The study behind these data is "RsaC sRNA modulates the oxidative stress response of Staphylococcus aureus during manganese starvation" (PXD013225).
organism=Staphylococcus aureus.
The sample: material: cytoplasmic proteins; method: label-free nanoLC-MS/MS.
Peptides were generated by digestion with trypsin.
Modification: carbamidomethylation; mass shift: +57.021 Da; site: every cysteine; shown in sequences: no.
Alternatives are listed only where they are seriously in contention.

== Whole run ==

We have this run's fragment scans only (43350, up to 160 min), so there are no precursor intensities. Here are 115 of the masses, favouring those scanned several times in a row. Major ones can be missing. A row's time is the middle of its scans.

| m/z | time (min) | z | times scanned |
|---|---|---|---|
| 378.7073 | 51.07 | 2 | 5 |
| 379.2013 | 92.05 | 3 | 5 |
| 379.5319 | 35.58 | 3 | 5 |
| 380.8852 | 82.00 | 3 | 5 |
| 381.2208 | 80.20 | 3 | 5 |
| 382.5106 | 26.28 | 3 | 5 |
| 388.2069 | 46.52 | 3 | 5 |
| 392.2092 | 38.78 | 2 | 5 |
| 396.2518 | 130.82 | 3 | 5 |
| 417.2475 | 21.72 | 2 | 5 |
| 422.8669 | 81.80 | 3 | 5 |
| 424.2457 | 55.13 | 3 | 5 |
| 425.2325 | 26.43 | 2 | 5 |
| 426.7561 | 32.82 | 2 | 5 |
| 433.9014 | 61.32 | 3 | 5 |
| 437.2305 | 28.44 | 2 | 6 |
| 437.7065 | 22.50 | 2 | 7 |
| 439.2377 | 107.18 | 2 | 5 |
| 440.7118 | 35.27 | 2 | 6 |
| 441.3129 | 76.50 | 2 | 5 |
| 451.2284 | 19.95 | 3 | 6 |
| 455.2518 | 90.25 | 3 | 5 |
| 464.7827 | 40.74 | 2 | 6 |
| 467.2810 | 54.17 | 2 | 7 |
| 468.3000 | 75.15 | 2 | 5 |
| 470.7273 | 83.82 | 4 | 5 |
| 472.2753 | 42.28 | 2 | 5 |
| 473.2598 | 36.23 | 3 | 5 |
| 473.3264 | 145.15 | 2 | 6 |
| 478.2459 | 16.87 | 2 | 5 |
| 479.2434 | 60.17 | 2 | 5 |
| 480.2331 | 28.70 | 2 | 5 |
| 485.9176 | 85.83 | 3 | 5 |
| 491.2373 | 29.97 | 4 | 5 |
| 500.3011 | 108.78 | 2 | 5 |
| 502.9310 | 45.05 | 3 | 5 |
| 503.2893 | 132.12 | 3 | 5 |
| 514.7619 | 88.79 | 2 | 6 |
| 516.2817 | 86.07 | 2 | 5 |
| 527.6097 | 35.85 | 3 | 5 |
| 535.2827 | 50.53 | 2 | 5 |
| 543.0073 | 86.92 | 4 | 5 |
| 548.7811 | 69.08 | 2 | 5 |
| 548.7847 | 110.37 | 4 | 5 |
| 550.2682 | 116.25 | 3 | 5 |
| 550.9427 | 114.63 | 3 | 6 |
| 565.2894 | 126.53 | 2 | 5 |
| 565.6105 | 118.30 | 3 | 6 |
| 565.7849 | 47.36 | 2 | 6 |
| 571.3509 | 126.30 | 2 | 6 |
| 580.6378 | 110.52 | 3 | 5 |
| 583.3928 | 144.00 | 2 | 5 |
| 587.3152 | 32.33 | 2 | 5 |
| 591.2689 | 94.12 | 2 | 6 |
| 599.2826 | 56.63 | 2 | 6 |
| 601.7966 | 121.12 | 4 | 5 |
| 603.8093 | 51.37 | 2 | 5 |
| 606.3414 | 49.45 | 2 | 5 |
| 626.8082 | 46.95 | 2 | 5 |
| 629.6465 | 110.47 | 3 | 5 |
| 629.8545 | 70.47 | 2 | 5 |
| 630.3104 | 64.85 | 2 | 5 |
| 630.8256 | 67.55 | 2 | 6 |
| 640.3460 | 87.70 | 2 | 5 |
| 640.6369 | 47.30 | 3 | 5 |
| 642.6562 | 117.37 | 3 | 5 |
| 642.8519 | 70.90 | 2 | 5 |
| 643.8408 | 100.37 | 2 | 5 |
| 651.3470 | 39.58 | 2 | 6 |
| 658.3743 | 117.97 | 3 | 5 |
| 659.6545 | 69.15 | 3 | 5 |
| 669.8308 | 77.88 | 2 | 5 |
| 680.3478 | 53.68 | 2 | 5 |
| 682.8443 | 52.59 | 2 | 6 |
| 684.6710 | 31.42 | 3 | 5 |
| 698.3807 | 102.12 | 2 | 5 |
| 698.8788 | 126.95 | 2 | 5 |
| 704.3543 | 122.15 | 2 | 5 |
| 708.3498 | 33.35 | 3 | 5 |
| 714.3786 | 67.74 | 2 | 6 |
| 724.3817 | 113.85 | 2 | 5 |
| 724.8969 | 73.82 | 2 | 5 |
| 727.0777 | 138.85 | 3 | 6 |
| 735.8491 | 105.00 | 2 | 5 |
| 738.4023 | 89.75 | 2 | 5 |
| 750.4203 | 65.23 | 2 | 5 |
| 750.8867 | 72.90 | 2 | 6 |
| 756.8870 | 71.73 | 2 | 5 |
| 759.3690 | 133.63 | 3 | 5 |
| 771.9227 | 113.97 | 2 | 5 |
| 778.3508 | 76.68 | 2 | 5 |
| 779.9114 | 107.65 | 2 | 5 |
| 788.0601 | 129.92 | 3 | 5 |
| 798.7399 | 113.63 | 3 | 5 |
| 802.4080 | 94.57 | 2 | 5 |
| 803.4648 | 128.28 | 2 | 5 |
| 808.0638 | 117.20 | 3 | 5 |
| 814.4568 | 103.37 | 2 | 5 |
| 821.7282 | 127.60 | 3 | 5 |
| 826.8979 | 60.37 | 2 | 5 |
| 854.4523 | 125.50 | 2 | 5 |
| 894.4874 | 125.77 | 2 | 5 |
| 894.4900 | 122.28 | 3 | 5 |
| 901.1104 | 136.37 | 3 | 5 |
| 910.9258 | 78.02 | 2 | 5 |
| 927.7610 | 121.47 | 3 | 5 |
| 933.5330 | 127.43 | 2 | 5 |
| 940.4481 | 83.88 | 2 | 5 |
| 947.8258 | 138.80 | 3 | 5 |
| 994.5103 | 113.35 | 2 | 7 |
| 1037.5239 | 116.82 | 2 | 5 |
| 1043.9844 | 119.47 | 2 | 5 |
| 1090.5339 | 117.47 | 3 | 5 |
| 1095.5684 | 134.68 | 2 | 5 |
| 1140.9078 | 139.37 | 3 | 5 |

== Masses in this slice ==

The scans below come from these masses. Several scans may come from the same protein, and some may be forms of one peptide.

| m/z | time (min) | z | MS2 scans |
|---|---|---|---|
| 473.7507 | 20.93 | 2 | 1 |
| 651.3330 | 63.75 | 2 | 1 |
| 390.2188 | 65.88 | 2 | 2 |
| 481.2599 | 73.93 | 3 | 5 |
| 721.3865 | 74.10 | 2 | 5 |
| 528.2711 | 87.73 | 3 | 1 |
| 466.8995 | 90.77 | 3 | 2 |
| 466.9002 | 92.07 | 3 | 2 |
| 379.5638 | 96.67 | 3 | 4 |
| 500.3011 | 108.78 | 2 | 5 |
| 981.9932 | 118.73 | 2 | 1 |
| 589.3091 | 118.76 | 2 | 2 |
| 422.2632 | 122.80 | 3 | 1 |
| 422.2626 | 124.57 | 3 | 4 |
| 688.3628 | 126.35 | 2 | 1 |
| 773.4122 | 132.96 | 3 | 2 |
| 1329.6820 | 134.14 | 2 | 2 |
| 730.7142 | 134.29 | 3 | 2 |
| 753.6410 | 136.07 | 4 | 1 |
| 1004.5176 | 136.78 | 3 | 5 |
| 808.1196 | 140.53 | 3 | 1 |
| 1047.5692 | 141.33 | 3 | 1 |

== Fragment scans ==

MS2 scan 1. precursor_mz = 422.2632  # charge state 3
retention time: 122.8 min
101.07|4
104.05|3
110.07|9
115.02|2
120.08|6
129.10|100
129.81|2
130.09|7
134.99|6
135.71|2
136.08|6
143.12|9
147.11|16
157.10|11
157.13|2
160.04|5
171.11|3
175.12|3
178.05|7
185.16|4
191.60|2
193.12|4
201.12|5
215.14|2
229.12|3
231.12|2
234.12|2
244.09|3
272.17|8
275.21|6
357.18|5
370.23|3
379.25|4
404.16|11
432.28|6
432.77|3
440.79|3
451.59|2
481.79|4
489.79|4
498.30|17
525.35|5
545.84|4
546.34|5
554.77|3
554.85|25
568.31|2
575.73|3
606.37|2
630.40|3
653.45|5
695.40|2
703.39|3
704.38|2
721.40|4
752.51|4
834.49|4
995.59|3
Call: GVIDQVKHIKK
Reliability: very strong, 99%
Other contenders: none in contention
From: Inosine-5'-monophosphate dehydrogenase (guaB, P65169)
Matched peaks: 129.10: a2 | 554.85: y9(2+) | 498.30: y8(2+) | 147.11: y1 | 157.10: b2 | 110.07: imm. H | 130.09: y1-17 | 275.21: y2 | 432.28: y7-17(2+) | 653.45: y5 | 357.18: internal IDQ | 201.12: internal ID-28 | 525.35: y4 | 752.51: y6 | 489.79: y8-17(2+) | 101.07: imm. Q | 545.84: y9-18(2+) | 379.25: internal KHI | 440.79: y7(2+) | 995.59: y8 | 229.12: internal ID | 244.09: internal DQ | 370.23: y9(3+)

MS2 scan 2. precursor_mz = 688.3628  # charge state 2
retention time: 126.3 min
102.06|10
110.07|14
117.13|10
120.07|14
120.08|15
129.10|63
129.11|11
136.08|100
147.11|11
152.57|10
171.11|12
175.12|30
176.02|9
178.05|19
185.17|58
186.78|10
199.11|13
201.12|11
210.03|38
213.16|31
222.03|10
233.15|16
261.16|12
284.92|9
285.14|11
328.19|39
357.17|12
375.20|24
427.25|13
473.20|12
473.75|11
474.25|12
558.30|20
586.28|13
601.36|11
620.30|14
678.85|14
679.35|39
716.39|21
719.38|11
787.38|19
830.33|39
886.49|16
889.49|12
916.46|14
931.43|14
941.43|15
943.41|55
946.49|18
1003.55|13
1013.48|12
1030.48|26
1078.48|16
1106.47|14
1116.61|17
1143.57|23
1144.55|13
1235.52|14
Call: IVDVMTQENLIT
Reliability: very strong, 99%
Other contenders: none in contention
From: Inosine-5'-monophosphate dehydrogenase (guaB, P65169)
Matched peaks: 185.17: a2 | 328.19: b3 | 679.35: parent-18(2+) | 213.16: b2 | 1030.48: b9 | 1143.57: b10 | 558.30: b5 | 233.15: y2 | 120.07: y1 | 427.25: b4 | 357.17: internal ENL | 473.20: internal TQEN | 102.06: y1-18

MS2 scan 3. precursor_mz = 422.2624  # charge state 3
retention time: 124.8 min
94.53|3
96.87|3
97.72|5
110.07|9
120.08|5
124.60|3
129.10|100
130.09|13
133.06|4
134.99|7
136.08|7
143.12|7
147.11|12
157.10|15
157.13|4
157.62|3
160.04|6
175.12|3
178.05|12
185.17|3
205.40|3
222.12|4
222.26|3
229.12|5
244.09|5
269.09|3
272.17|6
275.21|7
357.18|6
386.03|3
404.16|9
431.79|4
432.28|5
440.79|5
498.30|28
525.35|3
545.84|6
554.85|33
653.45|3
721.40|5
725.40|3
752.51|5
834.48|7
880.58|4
Same precursor as scan 1, but 2 min later. The peaks in common include that scan's y1, y2, y4, y5, y6, y7(2+), y8(2+) and y9(2+).
Call: GVIDQVKHIKK
Reliability: very strong, 99%
Other contenders: none in contention
From: Inosine-5'-monophosphate dehydrogenase (guaB, P65169)
Matched peaks: 129.10: a2 | 554.85: y9(2+) | 498.30: y8(2+) | 157.10: b2 | 130.09: y1-17 | 147.11: y1 | 110.07: imm. H | 275.21: y2 | 545.84: y9-18(2+) | 357.18: internal IDQ | 752.51: y6 | 432.28: y7-17(2+) | 229.12: internal ID | 244.09: internal DQ | 440.79: y7(2+) | 880.58: y7 | 653.45: y5 | 525.35: y4

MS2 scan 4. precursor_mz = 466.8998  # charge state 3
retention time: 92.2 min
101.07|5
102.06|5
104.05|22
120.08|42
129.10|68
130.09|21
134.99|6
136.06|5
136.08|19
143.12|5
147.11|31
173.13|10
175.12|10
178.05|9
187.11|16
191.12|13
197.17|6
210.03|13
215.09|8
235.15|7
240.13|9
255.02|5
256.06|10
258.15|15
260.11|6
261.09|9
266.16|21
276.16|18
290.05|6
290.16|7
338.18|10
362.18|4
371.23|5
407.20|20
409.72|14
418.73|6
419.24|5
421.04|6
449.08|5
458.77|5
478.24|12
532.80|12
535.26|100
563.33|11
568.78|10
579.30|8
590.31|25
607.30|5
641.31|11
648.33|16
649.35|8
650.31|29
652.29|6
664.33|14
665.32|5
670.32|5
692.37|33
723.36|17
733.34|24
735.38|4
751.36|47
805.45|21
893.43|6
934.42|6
Call: VYRGMGSLGAMEK
Reliability: very strong, 99%
Other contenders: none in contention
From: Inosine-5'-monophosphate dehydrogenase (guaB, P65169)
Matched peaks: 535.26: y5 | 129.10: y1-18 | 751.36: b7 | 147.11: y1 | 650.31: y12(2+) | 733.34: b7-18 | 104.05: imm. M | 130.09: y1-17 | 407.20: y3 | 136.08: imm. Y | 276.16: y2 | 723.36: a7 | 648.33: y6 | 258.15: y2-18 | 664.33: b6 | 478.24: y4 | 641.31: y12-18(2+) | 568.78: y11(2+) | 261.09: internal ME | 579.30: a5 | 235.15: a2 | 260.11: internal GAM | 607.30: b5 | 102.06: imm. E | 419.24: b3 | 735.38: y7

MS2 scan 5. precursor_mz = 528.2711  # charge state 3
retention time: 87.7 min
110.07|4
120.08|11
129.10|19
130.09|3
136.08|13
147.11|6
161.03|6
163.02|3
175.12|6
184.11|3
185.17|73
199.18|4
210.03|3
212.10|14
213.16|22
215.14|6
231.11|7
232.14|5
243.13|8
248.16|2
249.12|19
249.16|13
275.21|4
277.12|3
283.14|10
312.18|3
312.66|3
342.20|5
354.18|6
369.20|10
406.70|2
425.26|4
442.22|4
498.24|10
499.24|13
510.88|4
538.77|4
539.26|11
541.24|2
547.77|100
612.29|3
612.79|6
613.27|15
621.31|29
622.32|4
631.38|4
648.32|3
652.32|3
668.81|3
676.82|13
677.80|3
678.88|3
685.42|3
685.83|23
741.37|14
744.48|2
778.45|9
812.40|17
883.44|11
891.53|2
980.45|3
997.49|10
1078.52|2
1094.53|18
Call: VIEFPNAAKDEHGR
Reliability: very strong, 99%
Other contenders: none in contention
From: Inosine-5'-monophosphate dehydrogenase (guaB, P65169)
Matched peaks: 547.77: y10(2+) | 185.17: a2 | 621.31: y11(2+) | 685.83: y12(2+) | 213.16: b2 | 249.12: internal EF-28 | 1094.53: y10 | 812.40: y7 | 613.27: y5 | 741.37: y6 | 212.10: internal PN | 499.24: y9(2+) | 676.82: y12-18(2+) | 883.44: y8 | 539.26: y10-17(2+) | 120.08: imm. F | 997.49: y9 | 498.24: y4 | 369.20: y3 | 283.14: internal PNA | 243.13: internal IE | 175.12: y1 | 215.14: internal IE-28 | 612.79: y11-17(2+) | 354.18: internal PNAA | 342.20: b3 | 232.14: y2 | 442.22: y8(2+) | 538.77: y10-18(2+) | 110.07: imm. H | 277.12: internal EF | 980.45: y9-17 | 184.11: internal PN-28 | 406.70: y7(2+)

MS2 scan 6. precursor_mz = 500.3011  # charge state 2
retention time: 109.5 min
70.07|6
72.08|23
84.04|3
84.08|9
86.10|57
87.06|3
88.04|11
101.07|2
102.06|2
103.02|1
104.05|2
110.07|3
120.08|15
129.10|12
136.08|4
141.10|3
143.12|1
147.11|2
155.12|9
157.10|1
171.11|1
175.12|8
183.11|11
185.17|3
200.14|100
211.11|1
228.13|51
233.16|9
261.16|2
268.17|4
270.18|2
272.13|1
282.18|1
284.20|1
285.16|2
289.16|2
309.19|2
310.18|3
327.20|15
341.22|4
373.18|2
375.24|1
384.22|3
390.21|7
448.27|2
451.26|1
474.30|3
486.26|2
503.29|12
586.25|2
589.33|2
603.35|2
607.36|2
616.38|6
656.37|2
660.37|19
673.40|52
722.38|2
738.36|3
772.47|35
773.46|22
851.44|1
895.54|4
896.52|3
Call: NLVGILTNR
Reliability: very strong, 99%
Other contenders: none in contention
From: Inosine-5'-monophosphate dehydrogenase (guaB, P65169)
Matched peaks: 200.14: a2 | 86.10: imm. L/I | 673.40: y6 | 228.13: b2 | 772.47: y7 | 72.08: imm. V | 327.20: b3 | 129.10: internal VG-28 | 503.29: y4 | 175.12: y1 | 390.21: y3 | 616.38: y5 | 87.06: a1 | 310.18: b3-17 | 384.22: b4 | 309.19: b3-18 | 373.18: y3-17 | 486.26: y4-17 | 270.18: internal LVG | 656.37: y6-17 | 289.16: y2 | 211.11: b2-17 | 157.10: internal VG | 143.12: internal GI-28 | 171.11: internal GI | 272.13: y2-17 | 284.20: internal GIL

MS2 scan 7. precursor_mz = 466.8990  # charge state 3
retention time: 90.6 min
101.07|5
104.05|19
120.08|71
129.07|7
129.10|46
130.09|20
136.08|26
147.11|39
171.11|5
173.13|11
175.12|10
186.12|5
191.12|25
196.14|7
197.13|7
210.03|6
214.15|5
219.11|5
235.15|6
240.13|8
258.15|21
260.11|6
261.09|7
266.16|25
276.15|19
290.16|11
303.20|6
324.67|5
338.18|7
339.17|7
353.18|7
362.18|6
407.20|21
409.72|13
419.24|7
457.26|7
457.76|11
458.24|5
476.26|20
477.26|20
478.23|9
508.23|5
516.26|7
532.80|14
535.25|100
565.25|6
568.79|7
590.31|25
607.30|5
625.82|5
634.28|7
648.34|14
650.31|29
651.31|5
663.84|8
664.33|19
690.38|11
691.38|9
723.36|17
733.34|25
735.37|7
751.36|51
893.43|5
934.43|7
Same precursor as scan 4, but 2 min earlier. Shared peaks include scan 4's y2, y3, y4, y5, y6, y7, y11(2+) and y12(2+).
Call: VYRGMGSLGAMEK
Reliability: very strong, 99%
Other contenders: none in contention
From: Inosine-5'-monophosphate dehydrogenase (guaB, P65169)
Matched peaks: 535.25: y5 | 751.36: b7 | 129.10: y1-18 | 147.11: y1 | 650.31: y12(2+) | 136.08: imm. Y | 733.34: b7-18 | 407.20: y3 | 258.15: y2-18 | 476.26: b4 | 130.09: y1-17 | 276.15: y2 | 104.05: imm. M | 664.33: b6 | 723.36: a7 | 648.34: y6 | 478.23: y4 | 419.24: b3 | 261.09: internal ME | 568.79: y11(2+) | 129.07: internal GA | 735.37: y7 | 260.11: internal GAM | 235.15: a2 | 607.30: b5 | 171.11: internal LG | 458.24: b4-18 | 101.07: internal GA-28 | 508.23: internal YRGM | 324.67: y6(2+)

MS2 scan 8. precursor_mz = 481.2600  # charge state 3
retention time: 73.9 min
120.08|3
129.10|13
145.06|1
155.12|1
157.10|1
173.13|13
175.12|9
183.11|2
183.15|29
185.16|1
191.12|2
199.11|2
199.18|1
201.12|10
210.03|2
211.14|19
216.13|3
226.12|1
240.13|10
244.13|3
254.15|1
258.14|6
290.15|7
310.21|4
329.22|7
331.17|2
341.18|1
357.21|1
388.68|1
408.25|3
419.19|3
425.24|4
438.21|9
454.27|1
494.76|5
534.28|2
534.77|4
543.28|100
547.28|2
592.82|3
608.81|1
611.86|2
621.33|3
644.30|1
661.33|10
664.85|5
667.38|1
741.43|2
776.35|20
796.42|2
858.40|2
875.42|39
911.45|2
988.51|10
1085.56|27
Call: ISGVPIVDNKEDR
Reliability: very strong, 99%
Other contenders: none in contention
From: Inosine-5'-monophosphate dehydrogenase (guaB, P65169)
Matched peaks: 543.28: y9(2+) | 875.42: y7 | 183.15: internal PI-28 | 1085.56: y9 | 776.35: y6 | 211.14: internal PI | 129.10: internal GV-28 | 173.13: a2 | 201.12: b2 | 240.13: b3-18 | 661.33: y5 | 988.51: y8 | 175.12: y1 | 438.21: y7(2+) | 329.22: a4 | 290.15: y2 | 258.14: b3 | 664.85: y12(2+) | 494.76: y8(2+) | 310.21: internal VPI | 534.77: y9-17(2+) | 425.24: internal PIVD | 244.13: internal SGV | 419.19: y3 | 621.33: y11(2+) | 592.82: y10(2+) | 858.40: y7-17 | 547.28: y4 | 534.28: y9-18(2+) | 331.17: y5(2+) | 183.11: b2-18 | 254.15: internal GVP | 226.12: internal SGV-18 | 145.06: internal SG | 357.21: b4 | 388.68: y6(2+) | 454.27: b5 | 644.30: y5-17 | 667.38: internal PIVDNK | 157.10: internal GV | 341.18: internal SGVP

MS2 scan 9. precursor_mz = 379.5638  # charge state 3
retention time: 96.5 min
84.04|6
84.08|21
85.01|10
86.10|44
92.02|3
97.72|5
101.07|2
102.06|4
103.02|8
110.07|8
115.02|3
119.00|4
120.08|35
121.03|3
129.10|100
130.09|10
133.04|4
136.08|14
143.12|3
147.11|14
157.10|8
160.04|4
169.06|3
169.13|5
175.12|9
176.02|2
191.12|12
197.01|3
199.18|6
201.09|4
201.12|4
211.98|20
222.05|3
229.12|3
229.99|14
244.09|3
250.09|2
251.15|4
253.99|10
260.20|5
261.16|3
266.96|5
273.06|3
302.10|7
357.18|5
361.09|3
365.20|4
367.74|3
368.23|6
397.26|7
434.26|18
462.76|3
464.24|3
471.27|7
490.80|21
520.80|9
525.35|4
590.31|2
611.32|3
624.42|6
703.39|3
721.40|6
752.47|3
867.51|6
Compared with scan 3, this peptide measures about 128.10 Da lighter. Recurring here: scan 3's b2 and y1. Shifted by that mass, divided by the ion's charge: that scan's y4 to 397.26 (y3 here), y5 to 525.35 (y4 here), y6 to 624.42 (y5 here), y7 to 752.47 (y6 here), y8(2+) to 434.26 (y7(2+) here).
Call: GVIDQVKHIK
Reliability: very strong, 99%
Other contenders: none in contention
From: Inosine-5'-monophosphate dehydrogenase (guaB, P65169)
Matched peaks: 129.10: a2 | 86.10: imm. L/I | 84.08: imm. K-17 | 490.80: y8(2+) | 434.26: y7(2+) | 147.11: y1 | 130.09: y1-17 | 110.07: imm. H | 157.10: b2 | 397.26: y3 | 867.51: y7 | 624.42: y5 | 368.23: y6-17(2+) | 84.04: imm. Q-17 | 357.18: internal IDQ | 260.20: y2 | 525.35: y4 | 251.15: internal HI | 201.12: internal ID-28 | 229.12: internal ID | 244.09: internal DQ | 752.47: y6 | 101.07: imm. Q

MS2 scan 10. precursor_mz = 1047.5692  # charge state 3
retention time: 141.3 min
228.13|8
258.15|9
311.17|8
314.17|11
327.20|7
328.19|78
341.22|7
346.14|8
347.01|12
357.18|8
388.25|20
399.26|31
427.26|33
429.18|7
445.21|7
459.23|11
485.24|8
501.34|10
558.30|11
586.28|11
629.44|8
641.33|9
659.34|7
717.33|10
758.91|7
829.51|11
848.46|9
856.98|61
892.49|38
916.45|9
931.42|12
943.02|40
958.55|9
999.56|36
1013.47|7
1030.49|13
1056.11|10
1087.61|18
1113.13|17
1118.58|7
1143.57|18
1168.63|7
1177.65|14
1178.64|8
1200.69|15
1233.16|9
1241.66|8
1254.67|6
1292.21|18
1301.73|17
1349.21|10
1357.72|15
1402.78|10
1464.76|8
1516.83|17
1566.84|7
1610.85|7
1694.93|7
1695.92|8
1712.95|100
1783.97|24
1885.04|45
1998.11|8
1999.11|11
Relative to scan 2, this peptide measures about 1764.97 Da heavier. The peaks in common include scan 2's b3, b4, b5, b9 and b10. Shifted by that mass: that scan's y1 to 1885.04 (y17 here), y2 to 1998.11 (y18 here).
Call: IVDVMTQENLITAPVNTTLEEAEKILQK
Reliability: very strong, 99%
Other contenders: none in contention
From: Inosine-5'-monophosphate dehydrogenase (guaB, P65169)
Matched peaks: 1712.95: y15 | 328.19: b3 | 856.98: y15(2+) | 1885.04: y17 | 943.02: y17(2+) | 892.49: y16(2+) | 999.56: y18(2+) | 427.26: b4 | 399.26: a4 | 1783.97: y16 | 388.25: y3 | 1143.57: b10 | 1292.21: y23(2+) | 1087.61: y9 | 1113.13: y20(2+) | 1301.73: y11 | 1516.83: y13 | 1200.69: y10 | 1357.72: b12 | 1177.65: y21(2+) | 1030.49: b9 | 558.30: b5 | 1999.11: y18 M+1 | 314.17: internal VDV | 829.51: y7 | 1056.11: y19(2+) | 1402.78: y12 | 501.34: y4 | 1349.21: y24-17(2+) | 258.15: y2-17 | 848.46: y15-17(2+) | 641.33: b6-18 | 958.55: y8 | 916.45: b8 | 1233.16: y22-17(2+) | 1241.66: y22(2+) | 629.44: y5 | 346.14: internal DVM | 1695.92: y15-17 | 1998.11: y18 | 357.18: internal ENL | 485.24: internal QENL | 311.17: internal PVN | 1464.76: y26(2+) | 228.13: internal NL | 659.34: b6 | 1168.63: y21-18(2+) | 758.91: y13(2+) | 341.22: internal NLI | 445.21: internal VDVM | 1694.93: y15-18 | 1013.47: b9-17

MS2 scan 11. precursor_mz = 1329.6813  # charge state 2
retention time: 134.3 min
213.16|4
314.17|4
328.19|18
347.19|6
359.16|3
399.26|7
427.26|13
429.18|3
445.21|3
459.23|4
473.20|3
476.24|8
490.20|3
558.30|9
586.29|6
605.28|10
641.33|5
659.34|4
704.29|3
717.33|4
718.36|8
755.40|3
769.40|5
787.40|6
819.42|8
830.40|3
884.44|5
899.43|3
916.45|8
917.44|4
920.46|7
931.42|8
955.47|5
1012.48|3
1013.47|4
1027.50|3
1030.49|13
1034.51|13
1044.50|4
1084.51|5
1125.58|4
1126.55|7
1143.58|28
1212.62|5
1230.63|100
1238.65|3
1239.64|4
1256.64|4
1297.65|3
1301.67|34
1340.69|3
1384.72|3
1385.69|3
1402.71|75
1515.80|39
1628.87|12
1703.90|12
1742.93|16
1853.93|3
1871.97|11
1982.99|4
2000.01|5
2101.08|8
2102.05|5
Compared with scan 10, the neutral mass is about 482.34 Da lighter. Recurring here: that scan's b3, b4, b5, b6, b8, b9 and b10. Shifted by that mass: that scan's y9 to 605.28 (y5 here), y10 to 718.36 (y6 here), y12 to 920.46 (y8 here), y13 to 1034.51 (y9 here), y15 to 1230.63 (y11 here).
Call: IVDVMTQENLITAPVNTTLEEAEK
Reliability: very strong, 99%
Other contenders: none in contention
From: Inosine-5'-monophosphate dehydrogenase (guaB, P65169)
Matched peaks: 1230.63: y11 | 1402.71: y13 | 1515.80: y14 | 1301.67: y12 | 1143.58: b10 | 328.19: b3 | 1742.93: y16 | 1034.51: y9 | 1030.49: b9 | 427.26: b4 | 1628.87: y15 | 1871.97: y17 | 605.28: y5 | 558.30: b5 | 916.45: b8 | 2101.08: y19 | 476.24: y4 | 819.42: y7 | 718.36: y6 | 399.26: a4 | 920.46: y8 | 1126.55: b10-17 | 787.40: b7 | 347.19: y3 | 1212.62: y11-18 | 2000.01: y18 | 769.40: b7-18 | 641.33: b6-18 | 659.34: b6 | 1013.47: b9-17 | 314.17: internal VDV | 1125.58: b10-18 | 213.16: b2 | 1982.99: y18-17 | 1239.64: b11-17 | 1012.48: b9-18 | 1385.69: y13-17 | 1238.65: b11-18 | 359.16: internal TQE | 490.20: internal MTQE | 1340.69: b12-17 | 899.43: b8-17 | 445.21: internal VDVM | 473.20: internal TQEN

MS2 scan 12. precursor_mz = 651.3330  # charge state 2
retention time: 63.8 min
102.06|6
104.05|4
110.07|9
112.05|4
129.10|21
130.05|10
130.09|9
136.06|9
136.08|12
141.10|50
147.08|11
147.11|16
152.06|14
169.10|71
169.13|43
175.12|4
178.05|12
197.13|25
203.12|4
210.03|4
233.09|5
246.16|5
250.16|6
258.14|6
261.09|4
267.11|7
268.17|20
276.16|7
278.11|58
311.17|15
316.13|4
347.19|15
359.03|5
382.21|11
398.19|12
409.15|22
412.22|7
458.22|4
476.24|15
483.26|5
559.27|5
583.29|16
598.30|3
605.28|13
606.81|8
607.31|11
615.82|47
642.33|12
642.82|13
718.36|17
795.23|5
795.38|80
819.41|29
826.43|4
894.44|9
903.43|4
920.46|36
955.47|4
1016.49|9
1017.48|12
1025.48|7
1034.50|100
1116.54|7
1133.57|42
Against scan 11, the neutral mass is about 1356.70 Da lighter. Recurring here: that scan's y3, y4, y5, y6, y7, y8 and y9.
Call: APVNTTLEEAEK
Reliability: very strong, 99%
Other contenders: none in contention
From: Inosine-5'-monophosphate dehydrogenase (guaB, P65169)
Matched peaks: 1034.50: y9 | 169.10: b2 | 141.10: a2 | 615.82: y11(2+) | 169.13: internal PV-28 | 1133.57: y10 | 920.46: y8 | 819.41: y7 | 197.13: internal PV | 129.10: y1-18 | 268.17: b3 | 718.36: y6 | 147.11: y1 | 347.19: y3 | 476.24: y4 | 311.17: internal PVN | 642.82: parent-17(2+) | 605.28: y5 | 1017.48: y9-17 | 642.33: parent-18(2+) | 382.21: b4 | 607.31: y11-17(2+) | 130.09: y1-17 | 1016.49: y9-18 | 606.81: y11-18(2+) | 1116.54: y10-17 | 276.16: y2 | 412.22: internal PVNT | 258.14: y2-18 | 250.16: b3-18 | 102.06: imm. E | 483.26: b5 | 826.43: b8 | 903.43: y8-17 | 955.47: b9 | 458.22: y4-18

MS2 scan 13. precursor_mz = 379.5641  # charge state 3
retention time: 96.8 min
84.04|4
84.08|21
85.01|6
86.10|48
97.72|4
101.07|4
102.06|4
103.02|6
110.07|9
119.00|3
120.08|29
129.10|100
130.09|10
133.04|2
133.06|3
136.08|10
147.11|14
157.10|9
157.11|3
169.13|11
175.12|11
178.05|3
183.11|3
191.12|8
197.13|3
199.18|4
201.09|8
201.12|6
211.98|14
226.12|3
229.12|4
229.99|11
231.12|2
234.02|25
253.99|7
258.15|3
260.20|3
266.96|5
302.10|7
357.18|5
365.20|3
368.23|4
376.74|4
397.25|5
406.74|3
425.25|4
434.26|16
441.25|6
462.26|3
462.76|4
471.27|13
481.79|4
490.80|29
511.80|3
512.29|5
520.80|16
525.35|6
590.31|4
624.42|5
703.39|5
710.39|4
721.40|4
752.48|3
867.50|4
Same precursor as scan 9 and at about the same time. Shared peaks include that scan's y2, y3, y4, y5, y6, y7, y7(2+) and y8(2+).
Call: GVIDQVKHIK
Reliability: very strong, 99%
Other contenders: none in contention
From: Inosine-5'-monophosphate dehydrogenase (guaB, P65169)
Matched peaks: 129.10: a2 | 86.10: imm. L/I | 490.80: y8(2+) | 84.08: imm. K-17 | 434.26: y7(2+) | 147.11: y1 | 130.09: y1-17 | 157.10: b2 | 110.07: imm. H | 525.35: y4 | 201.12: internal ID-28 | 357.18: internal IDQ | 624.42: y5 | 397.25: y3 | 867.50: y7 | 84.04: imm. Q-17 | 376.74: y6(2+) | 425.25: y7-18(2+) | 229.12: internal ID | 368.23: y6-17(2+) | 101.07: imm. Q | 481.79: y8-18(2+) | 752.48: y6 | 260.20: y2

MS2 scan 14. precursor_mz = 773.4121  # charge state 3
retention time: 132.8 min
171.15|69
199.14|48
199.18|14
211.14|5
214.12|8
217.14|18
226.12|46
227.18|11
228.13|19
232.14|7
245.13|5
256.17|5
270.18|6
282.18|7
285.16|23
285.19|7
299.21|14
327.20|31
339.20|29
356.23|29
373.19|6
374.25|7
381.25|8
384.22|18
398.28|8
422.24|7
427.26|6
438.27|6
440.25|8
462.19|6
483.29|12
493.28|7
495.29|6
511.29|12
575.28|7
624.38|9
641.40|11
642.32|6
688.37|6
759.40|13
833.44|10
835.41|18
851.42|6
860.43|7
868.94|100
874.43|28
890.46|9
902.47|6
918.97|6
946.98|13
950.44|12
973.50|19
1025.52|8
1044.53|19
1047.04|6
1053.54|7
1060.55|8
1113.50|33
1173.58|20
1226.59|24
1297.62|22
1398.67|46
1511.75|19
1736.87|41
Call: VVAGVGVPQITAIYDCATEARK
Reliability: very strong, 99%
Other contenders: none in contention
From: Inosine-5'-monophosphate dehydrogenase (guaB, P65169)
Matched peaks: 868.94: y15(2+) | 171.15: a2 | 199.14: b2 | 1398.67: y12 | 226.12: internal PQ | 1736.87: y15 | 1113.50: y9 | 327.20: b4 | 339.20: internal PQI | 1226.59: y10 | 285.16: internal AGVG | 1297.62: y11 | 228.13: internal VAG | 1511.75: y13 | 835.41: y7 | 299.21: a4 | 946.98: y17(2+) | 950.44: y8 | 483.29: b6 | 511.29: internal PQITA | 624.38: internal PQITAI | 1060.55: y20(2+) | 440.25: internal PQIT | 214.12: internal GVG | 860.43: y15-17(2+) | 374.25: y3 | 270.18: b3 | 438.27: internal VPQI | 256.17: internal VGV

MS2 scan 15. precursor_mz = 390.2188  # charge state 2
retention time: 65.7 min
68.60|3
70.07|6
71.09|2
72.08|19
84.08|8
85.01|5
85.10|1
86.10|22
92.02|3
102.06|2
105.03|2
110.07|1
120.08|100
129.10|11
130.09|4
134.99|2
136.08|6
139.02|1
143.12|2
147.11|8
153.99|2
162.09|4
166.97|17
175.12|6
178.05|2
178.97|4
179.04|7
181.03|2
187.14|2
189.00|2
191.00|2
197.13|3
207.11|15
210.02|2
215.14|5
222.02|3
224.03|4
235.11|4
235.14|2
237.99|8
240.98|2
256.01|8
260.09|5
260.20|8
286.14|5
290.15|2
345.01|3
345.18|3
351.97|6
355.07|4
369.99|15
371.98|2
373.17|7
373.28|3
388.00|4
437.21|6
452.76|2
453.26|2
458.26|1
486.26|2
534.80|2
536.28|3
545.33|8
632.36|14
Call: FSGDIIK
Reliability: very strong, 98%
Other contenders: none in contention
From: Inosine-5'-monophosphate dehydrogenase (guaB, P65169)
Matched peaks: 120.08: imm. F | 86.10: imm. L/I | 207.11: a2 | 632.36: y6 | 129.10: y1-18 | 147.11: y1 | 84.08: imm. K-17 | 260.20: y2 | 545.33: y5 | 373.17: internal SGDI | 286.14: internal GDI | 260.09: internal SGD | 130.09: y1-17 | 235.11: b2 | 373.28: y3

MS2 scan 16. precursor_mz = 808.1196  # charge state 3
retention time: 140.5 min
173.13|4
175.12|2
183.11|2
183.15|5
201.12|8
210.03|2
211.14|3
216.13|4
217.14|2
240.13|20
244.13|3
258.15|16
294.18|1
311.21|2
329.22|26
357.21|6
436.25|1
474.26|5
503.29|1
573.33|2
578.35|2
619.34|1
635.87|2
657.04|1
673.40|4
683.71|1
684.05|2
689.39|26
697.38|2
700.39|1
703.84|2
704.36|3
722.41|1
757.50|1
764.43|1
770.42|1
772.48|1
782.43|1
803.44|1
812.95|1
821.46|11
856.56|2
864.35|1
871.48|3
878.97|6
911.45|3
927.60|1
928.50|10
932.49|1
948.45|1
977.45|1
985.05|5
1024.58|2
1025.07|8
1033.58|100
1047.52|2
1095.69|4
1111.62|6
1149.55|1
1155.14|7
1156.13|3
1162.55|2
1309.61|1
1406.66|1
Relative to scan 8, this peptide measures about 980.58 Da heavier. Shared peaks include scan 8's b2, b3, b4 and y1. Moved by the same mass, divided by the ion's charge: scan 8's y5(2+) to 821.46 (y14(2+) here), y6(2+) to 878.97 (y15(2+) here), y7(2+) to 928.50 (y16(2+) here), y8(2+) to 985.05 (y17(2+) here), y9(2+) to 1033.58 (y18(2+) here).
Call: ISGVPIVDNKEDRNLVGILTNR
Reliability: very strong, 99%
Other contenders: none in contention
From: Inosine-5'-monophosphate dehydrogenase (guaB, P65169)
Matched peaks: 1033.58: y18(2+) | 329.22: a4 | 240.13: b3-18 | 258.15: b3 | 821.46: y14(2+) | 928.50: y16(2+) | 1025.07: y18-17(2+) | 201.12: b2 | 1155.14: y21(2+) | 1111.62: y20(2+) | 878.97: y15(2+) | 357.21: b4 | 183.15: internal PI-28 | 985.05: y17(2+) | 673.40: y6 | 173.13: a2 | 211.14: internal PI | 244.13: internal SGV | 635.87: y11(2+) | 1024.58: y18-18(2+) | 578.35: y10(2+) | 175.12: y1 | 183.11: b2-18 | 770.42: y21(3+) | 812.95: y14-17(2+) | 722.41: y19(3+) | 700.39: y12(2+) | 764.43: y13(2+) | 772.48: y7 | 503.29: y4
Further peaks fit a co-eluting peptide: DTDRDNFLTAEEAKEYGLIDEVMVPETK (4+), giving 474.26: y4 | 573.33: y5 | 803.44: y7 | 864.35: b7

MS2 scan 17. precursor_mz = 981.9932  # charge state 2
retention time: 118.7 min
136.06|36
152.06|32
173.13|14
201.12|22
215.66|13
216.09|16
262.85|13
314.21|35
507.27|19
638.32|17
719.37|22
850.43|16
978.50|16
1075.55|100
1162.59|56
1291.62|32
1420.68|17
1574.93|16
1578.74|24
Call: SLLAGTEESPGATEIFQGR
Reliability: very strong, 99%
Other contenders: none in contention
From: Inosine-5'-monophosphate dehydrogenase (guaB, P65169)
Matched peaks: 1075.55: y10 | 1162.59: y11 | 314.21: b3 | 1291.62: y12 | 1578.74: y15 | 201.12: b2 | 507.27: y4 | 1420.68: y13 | 978.50: y9 | 850.43: y7 | 173.13: a2

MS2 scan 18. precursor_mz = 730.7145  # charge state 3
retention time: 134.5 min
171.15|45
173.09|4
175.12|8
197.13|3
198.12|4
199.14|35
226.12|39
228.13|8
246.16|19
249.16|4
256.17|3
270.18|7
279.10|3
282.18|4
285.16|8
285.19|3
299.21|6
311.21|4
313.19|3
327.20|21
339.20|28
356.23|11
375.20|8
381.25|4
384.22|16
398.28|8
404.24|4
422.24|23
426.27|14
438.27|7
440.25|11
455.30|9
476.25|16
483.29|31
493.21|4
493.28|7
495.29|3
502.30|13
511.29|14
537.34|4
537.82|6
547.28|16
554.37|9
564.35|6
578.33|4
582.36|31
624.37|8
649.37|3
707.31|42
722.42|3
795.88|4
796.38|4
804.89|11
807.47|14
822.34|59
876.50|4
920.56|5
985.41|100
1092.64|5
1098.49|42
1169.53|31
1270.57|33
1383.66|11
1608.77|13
Against scan 14, this peptide measures about 128.09 Da lighter. The peaks in common include that scan's b2, b3, b4 and b6. Shifted by that mass: scan 14's y3 to 246.16 (y2 here), y7 to 707.31 (y6 here), y8 to 822.34 (y7 here), y9 to 985.41 (y8 here), y10 to 1098.49 (y9 here).
Call: VVAGVGVPQITAIYDCATEAR
Reliability: very strong, 99%
Other contenders: none in contention
From: Inosine-5'-monophosphate dehydrogenase (guaB, P65169)
Matched peaks: 985.41: y8 | 822.34: y7 | 171.15: a2 | 707.31: y6 | 1098.49: y9 | 226.12: internal PQ | 199.14: b2 | 1270.57: y11 | 483.29: b6 | 1169.53: y10 | 582.36: b7 | 339.20: internal PQI | 327.20: b4 | 246.16: y2 | 547.28: y5 | 476.25: y4 | 807.47: b9 | 426.27: b5 | 511.29: internal PQITA | 1608.77: y14 | 1383.66: y12 | 804.89: y14(2+) | 440.25: internal PQIT | 554.37: a7 | 455.30: a6 | 624.37: internal PQITAI | 375.20: y3 | 398.28: a5 | 285.16: internal AGVG | 228.13: internal VAG | 175.12: y1 | 270.18: b3 | 438.27: internal VPQI | 564.35: b7-18 | 299.21: a4 | 1092.64: b12 | 920.56: b10 | 796.38: y14-17(2+) | 493.21: y8(2+) | 198.12: internal PQ-28 | 795.88: y14-18(2+) | 173.09: internal TA | 256.17: internal VGV | 279.10: internal YD | 197.13: internal VP | 313.19: internal GVGV

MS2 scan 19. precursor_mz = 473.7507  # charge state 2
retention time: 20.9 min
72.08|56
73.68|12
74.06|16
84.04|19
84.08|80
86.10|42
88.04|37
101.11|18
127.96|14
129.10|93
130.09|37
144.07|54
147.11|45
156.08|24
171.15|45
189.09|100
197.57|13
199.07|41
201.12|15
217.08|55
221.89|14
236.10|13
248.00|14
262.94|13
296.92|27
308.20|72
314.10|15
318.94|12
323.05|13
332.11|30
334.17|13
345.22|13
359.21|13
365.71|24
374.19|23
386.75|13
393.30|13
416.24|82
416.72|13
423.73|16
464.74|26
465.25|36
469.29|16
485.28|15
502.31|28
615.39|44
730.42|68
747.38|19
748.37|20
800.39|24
Call: DTDIRAQK
Reliability: very strong, 99%
Other contenders: none in contention
From: Inosine-5'-monophosphate dehydrogenase (guaB, P65169)
Matched peaks: 189.09: a2 | 129.10: y1-18 | 416.24: y7(2+) | 84.08: imm. K-17 | 308.20: y5(2+) | 730.42: y6 | 217.08: b2 | 147.11: y1 | 615.39: y5 | 86.10: imm. L/I | 199.07: b2-18 | 88.04: a1 | 130.09: y1-17 | 465.25: parent-17(2+) | 332.11: b3 | 502.31: y4 | 464.74: parent-18(2+) | 365.71: y6(2+) | 800.39: b7 | 84.04: imm. Q-17 | 101.11: imm. K | 469.29: internal IRAQ | 74.06: imm. T | 314.10: b3-18 | 485.28: y4-17

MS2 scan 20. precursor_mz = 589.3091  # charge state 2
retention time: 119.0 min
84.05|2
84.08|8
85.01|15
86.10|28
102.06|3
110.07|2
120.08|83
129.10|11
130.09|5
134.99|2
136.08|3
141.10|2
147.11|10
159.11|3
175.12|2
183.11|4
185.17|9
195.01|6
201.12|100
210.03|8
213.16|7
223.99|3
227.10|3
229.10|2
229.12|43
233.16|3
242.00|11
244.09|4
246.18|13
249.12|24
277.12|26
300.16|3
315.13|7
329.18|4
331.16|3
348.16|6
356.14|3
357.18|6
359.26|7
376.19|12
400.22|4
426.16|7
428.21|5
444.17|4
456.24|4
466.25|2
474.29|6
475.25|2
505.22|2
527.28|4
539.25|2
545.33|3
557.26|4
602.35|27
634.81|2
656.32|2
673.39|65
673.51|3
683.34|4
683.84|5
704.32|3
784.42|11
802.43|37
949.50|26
Call: DLFEAGADIVK
Reliability: very strong, 99%
Other contenders: none in contention
From: Inosine-5'-monophosphate dehydrogenase (guaB, P65169)
Matched peaks: 201.12: a2 | 120.08: imm. F | 673.39: y7 | 229.12: b2 | 802.43: y8 | 86.10: imm. L/I | 602.35: y6 | 277.12: internal FE | 949.50: y9 | 249.12: internal FE-28 | 246.18: y2 | 376.19: b3 | 784.42: y8-18 | 129.10: y1-18 | 147.11: y1 | 185.17: internal IV-28 | 84.08: imm. K-17 | 359.26: y3 | 213.16: internal IV | 315.13: internal AGAD | 474.29: y4 | 348.16: internal FEA | 357.18: internal GADI | 130.09: y1-17 | 244.09: internal GAD | 545.33: y5 | 704.32: b7 | 102.06: imm. E | 300.16: internal ADI | 505.22: b4 | 475.25: y9(2+) | 84.05: imm. E-18 | 466.25: y9-18(2+)

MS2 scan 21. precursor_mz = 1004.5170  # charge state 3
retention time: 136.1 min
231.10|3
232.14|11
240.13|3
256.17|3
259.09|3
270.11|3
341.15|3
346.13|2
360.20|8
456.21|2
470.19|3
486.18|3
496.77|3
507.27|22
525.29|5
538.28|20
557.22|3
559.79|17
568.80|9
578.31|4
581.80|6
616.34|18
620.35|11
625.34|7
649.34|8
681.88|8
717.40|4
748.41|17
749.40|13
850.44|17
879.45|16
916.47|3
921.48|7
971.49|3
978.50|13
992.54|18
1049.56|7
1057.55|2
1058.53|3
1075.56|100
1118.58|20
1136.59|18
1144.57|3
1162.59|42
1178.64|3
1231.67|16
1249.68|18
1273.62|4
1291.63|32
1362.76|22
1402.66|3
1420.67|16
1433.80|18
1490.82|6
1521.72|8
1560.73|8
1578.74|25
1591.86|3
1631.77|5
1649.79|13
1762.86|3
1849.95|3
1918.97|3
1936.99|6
Compared with scan 17, this peptide measures about 1048.56 Da heavier. The peaks in common include that scan's y4, y7, y9, y10, y11, y12, y13 and y15. Moved by the same mass: scan 17's b2 to 1249.68 (b14 here), b3 to 1362.76 (b15 here).
Call: ALAAGGHAVMLGSLLAGTEESPGATEIFQGR
Reliability: very strong, 99%
Other contenders: none in contention
From: Inosine-5'-monophosphate dehydrogenase (guaB, P65169)
Matched peaks: 1075.56: y10 | 1162.59: y11 | 1291.63: y12 | 1578.74: y15 | 507.27: y4 | 1362.76: b15 | 1118.58: b13-18 | 538.28: y10(2+) | 616.34: b14-18(2+) | 1433.80: b16 | 992.54: b11 | 1136.59: b13 | 1249.68: b14 | 748.41: b9 | 559.79: b13-18(2+) | 850.44: y7 | 879.45: b10 | 1231.67: b14-18 | 1420.67: y13 | 1649.79: y16 | 978.50: y9 | 620.35: y5 | 232.14: y2 | 568.80: b13(2+) | 360.20: y3 | 1521.72: y14 | 681.88: b15(2+) | 649.34: b8 | 1560.73: y15-18 | 625.34: b14(2+) | 1049.56: b12 | 921.48: y8 | 581.80: y11(2+) | 1490.82: b17 | 1936.99: b21 | 1631.77: y16-18 | 525.29: b12(2+) | 578.31: b7 | 1273.62: y12-18 | 717.40: b16(2+) | 1849.95: b20 | 496.77: b11(2+) | 1402.66: y13-18 | 916.47: b20-18(2+) | 231.10: internal TE | 1918.97: b21-18 | 1058.53: y10-17 | 256.17: b3 | 259.09: internal EE | 1144.57: y11-18 | 1591.86: b18 | 1762.86: y17 | 346.13: internal EES | 456.21: internal PGATE | 1057.55: y10-18

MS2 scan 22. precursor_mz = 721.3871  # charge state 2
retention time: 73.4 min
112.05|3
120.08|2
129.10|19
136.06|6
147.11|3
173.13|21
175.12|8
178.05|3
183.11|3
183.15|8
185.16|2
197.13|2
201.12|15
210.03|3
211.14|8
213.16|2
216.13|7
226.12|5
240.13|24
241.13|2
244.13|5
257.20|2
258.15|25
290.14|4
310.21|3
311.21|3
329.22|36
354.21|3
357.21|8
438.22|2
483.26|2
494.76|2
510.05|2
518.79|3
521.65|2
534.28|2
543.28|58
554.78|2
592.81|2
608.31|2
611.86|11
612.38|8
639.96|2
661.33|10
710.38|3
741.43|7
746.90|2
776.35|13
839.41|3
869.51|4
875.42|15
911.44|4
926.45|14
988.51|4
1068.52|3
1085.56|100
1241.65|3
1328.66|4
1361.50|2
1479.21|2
Same neutral mass as scan 8, at another charge. The peaks in common include scan 8's y6, y7, y7(2+), y8, y8(2+), y9, y9(2+) and y10(2+).
Call: ISGVPIVDNKEDR
Reliability: very strong, 99%
Other contenders: none in contention
From: Inosine-5'-monophosphate dehydrogenase (guaB, P65169)
Matched peaks: 1085.56: y9 | 543.28: y9(2+) | 329.22: a4 | 258.15: b3 | 240.13: b3-18 | 173.13: a2 | 875.42: y7 | 201.12: b2 | 776.35: y6 | 661.33: y5 | 175.12: y1 | 357.21: b4 | 211.14: internal PI | 183.15: internal PI-28 | 226.12: internal SGV-18 | 244.13: internal SGV | 290.14: y2 | 988.51: y8 | 1241.65: y11 | 310.21: internal VPI | 1068.52: y9-17 | 183.11: b2-18 | 494.76: y8(2+) | 592.81: y10(2+) | 438.22: y7(2+) | 534.28: y9-18(2+) | 213.16: internal IV | 185.16: internal IV-28 | 197.13: internal VP

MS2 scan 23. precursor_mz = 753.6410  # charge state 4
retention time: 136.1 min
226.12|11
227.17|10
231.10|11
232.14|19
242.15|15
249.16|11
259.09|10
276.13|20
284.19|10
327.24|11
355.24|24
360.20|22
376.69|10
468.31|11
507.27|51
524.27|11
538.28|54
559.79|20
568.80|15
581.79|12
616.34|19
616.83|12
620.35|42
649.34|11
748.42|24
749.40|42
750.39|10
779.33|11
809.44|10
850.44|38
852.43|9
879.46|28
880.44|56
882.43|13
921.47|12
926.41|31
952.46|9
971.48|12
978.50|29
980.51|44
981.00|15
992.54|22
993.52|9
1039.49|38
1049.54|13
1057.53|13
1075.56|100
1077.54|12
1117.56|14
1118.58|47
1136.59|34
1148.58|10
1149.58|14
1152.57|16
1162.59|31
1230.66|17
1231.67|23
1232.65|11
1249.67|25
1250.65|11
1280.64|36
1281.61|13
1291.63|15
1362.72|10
Same neutral mass as scan 21, in a different charge state and at about the same time. The peaks in common include that scan's y7, y8, y9, y10, y10(2+), y11, y11(2+) and y12.
Call: ALAAGGHAVMLGSLLAGTEESPGATEIFQGR
Reliability: strong, 90%
Other contenders: none in contention
From: Inosine-5'-monophosphate dehydrogenase (guaB, P65169)
Matched peaks: 1075.56: y10 | 538.28: y10(2+) | 507.27: y4 | 1118.58: b13-18 | 749.40: y6 | 620.35: y5 | 850.44: y7 | 1136.59: b13 | 1162.59: y11 | 978.50: y9 | 879.46: b10 | 1249.67: b14 | 355.24: internal LLAG | 748.42: b9 | 1231.67: b14-18 | 360.20: y3 | 992.54: b11 | 559.79: b13-18(2+) | 276.13: internal FQ | 232.14: y2 | 616.34: b14-18(2+) | 568.80: b13(2+) | 1291.63: y12 | 242.15: internal LAG | 1049.54: b12 | 1057.53: y10-18 | 581.79: y11(2+) | 921.47: y8 | 231.10: internal TE | 226.12: internal PGA | 649.34: b8 | 259.09: internal EE | 227.17: internal LL

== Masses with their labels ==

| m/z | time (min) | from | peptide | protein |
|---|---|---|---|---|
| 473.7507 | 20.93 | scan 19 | DTDIRAQK | guaB |
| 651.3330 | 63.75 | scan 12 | APVNTTLEEAEK | guaB |
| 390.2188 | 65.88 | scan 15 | FSGDIIK | guaB |
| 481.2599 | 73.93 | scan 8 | ISGVPIVDNKEDR | guaB |
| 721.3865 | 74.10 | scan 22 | ISGVPIVDNKEDR | guaB |
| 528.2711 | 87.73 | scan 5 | VIEFPNAAKDEHGR | guaB |
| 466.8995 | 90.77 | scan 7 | VYRGMGSLGAMEK | guaB |
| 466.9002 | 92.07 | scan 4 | VYRGMGSLGAMEK | guaB |
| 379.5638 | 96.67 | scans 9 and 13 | GVIDQVKHIK | guaB |
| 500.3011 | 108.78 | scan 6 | NLVGILTNR | guaB |
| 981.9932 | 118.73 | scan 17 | SLLAGTEESPGATEIFQGR | guaB |
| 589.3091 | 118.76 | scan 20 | DLFEAGADIVK | guaB |
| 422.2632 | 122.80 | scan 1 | GVIDQVKHIKK | guaB |
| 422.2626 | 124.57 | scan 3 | GVIDQVKHIKK | guaB |
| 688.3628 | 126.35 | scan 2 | IVDVMTQENLIT | guaB |
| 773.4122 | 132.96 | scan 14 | VVAGVGVPQITAIYDCATEARK | guaB |
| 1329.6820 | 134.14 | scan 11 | IVDVMTQENLITAPVNTTLEEAEK | guaB |
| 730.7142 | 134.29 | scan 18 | VVAGVGVPQITAIYDCATEAR | guaB |
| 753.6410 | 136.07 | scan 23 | ALAAGGHAVMLGSLLAGTEESPGATEIFQGR | guaB |
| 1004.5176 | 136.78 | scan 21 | ALAAGGHAVMLGSLLAGTEESPGATEIFQGR | guaB |
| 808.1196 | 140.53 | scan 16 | ISGVPIVDNKEDRNLVGILTNR | guaB |
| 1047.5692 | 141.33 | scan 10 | IVDVMTQENLITAPVNTTLEEAEKILQK | guaB |

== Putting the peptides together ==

- Scans 1, 2, 3, 4, 5, 6, 7, 8, 9, 10, 11, 12, 13, 14, 15, 16, 17, 18, 19, 20, 21, 22 and 23: 18 peptides of Inosine-5'-monophosphate dehydrogenase (guaB, P65169). These scans cover residues 120-141, 153-180, 206-219, 231-238, 258-268, 288-298, 311-332, 345-382 and 386-398 of its 488 residues.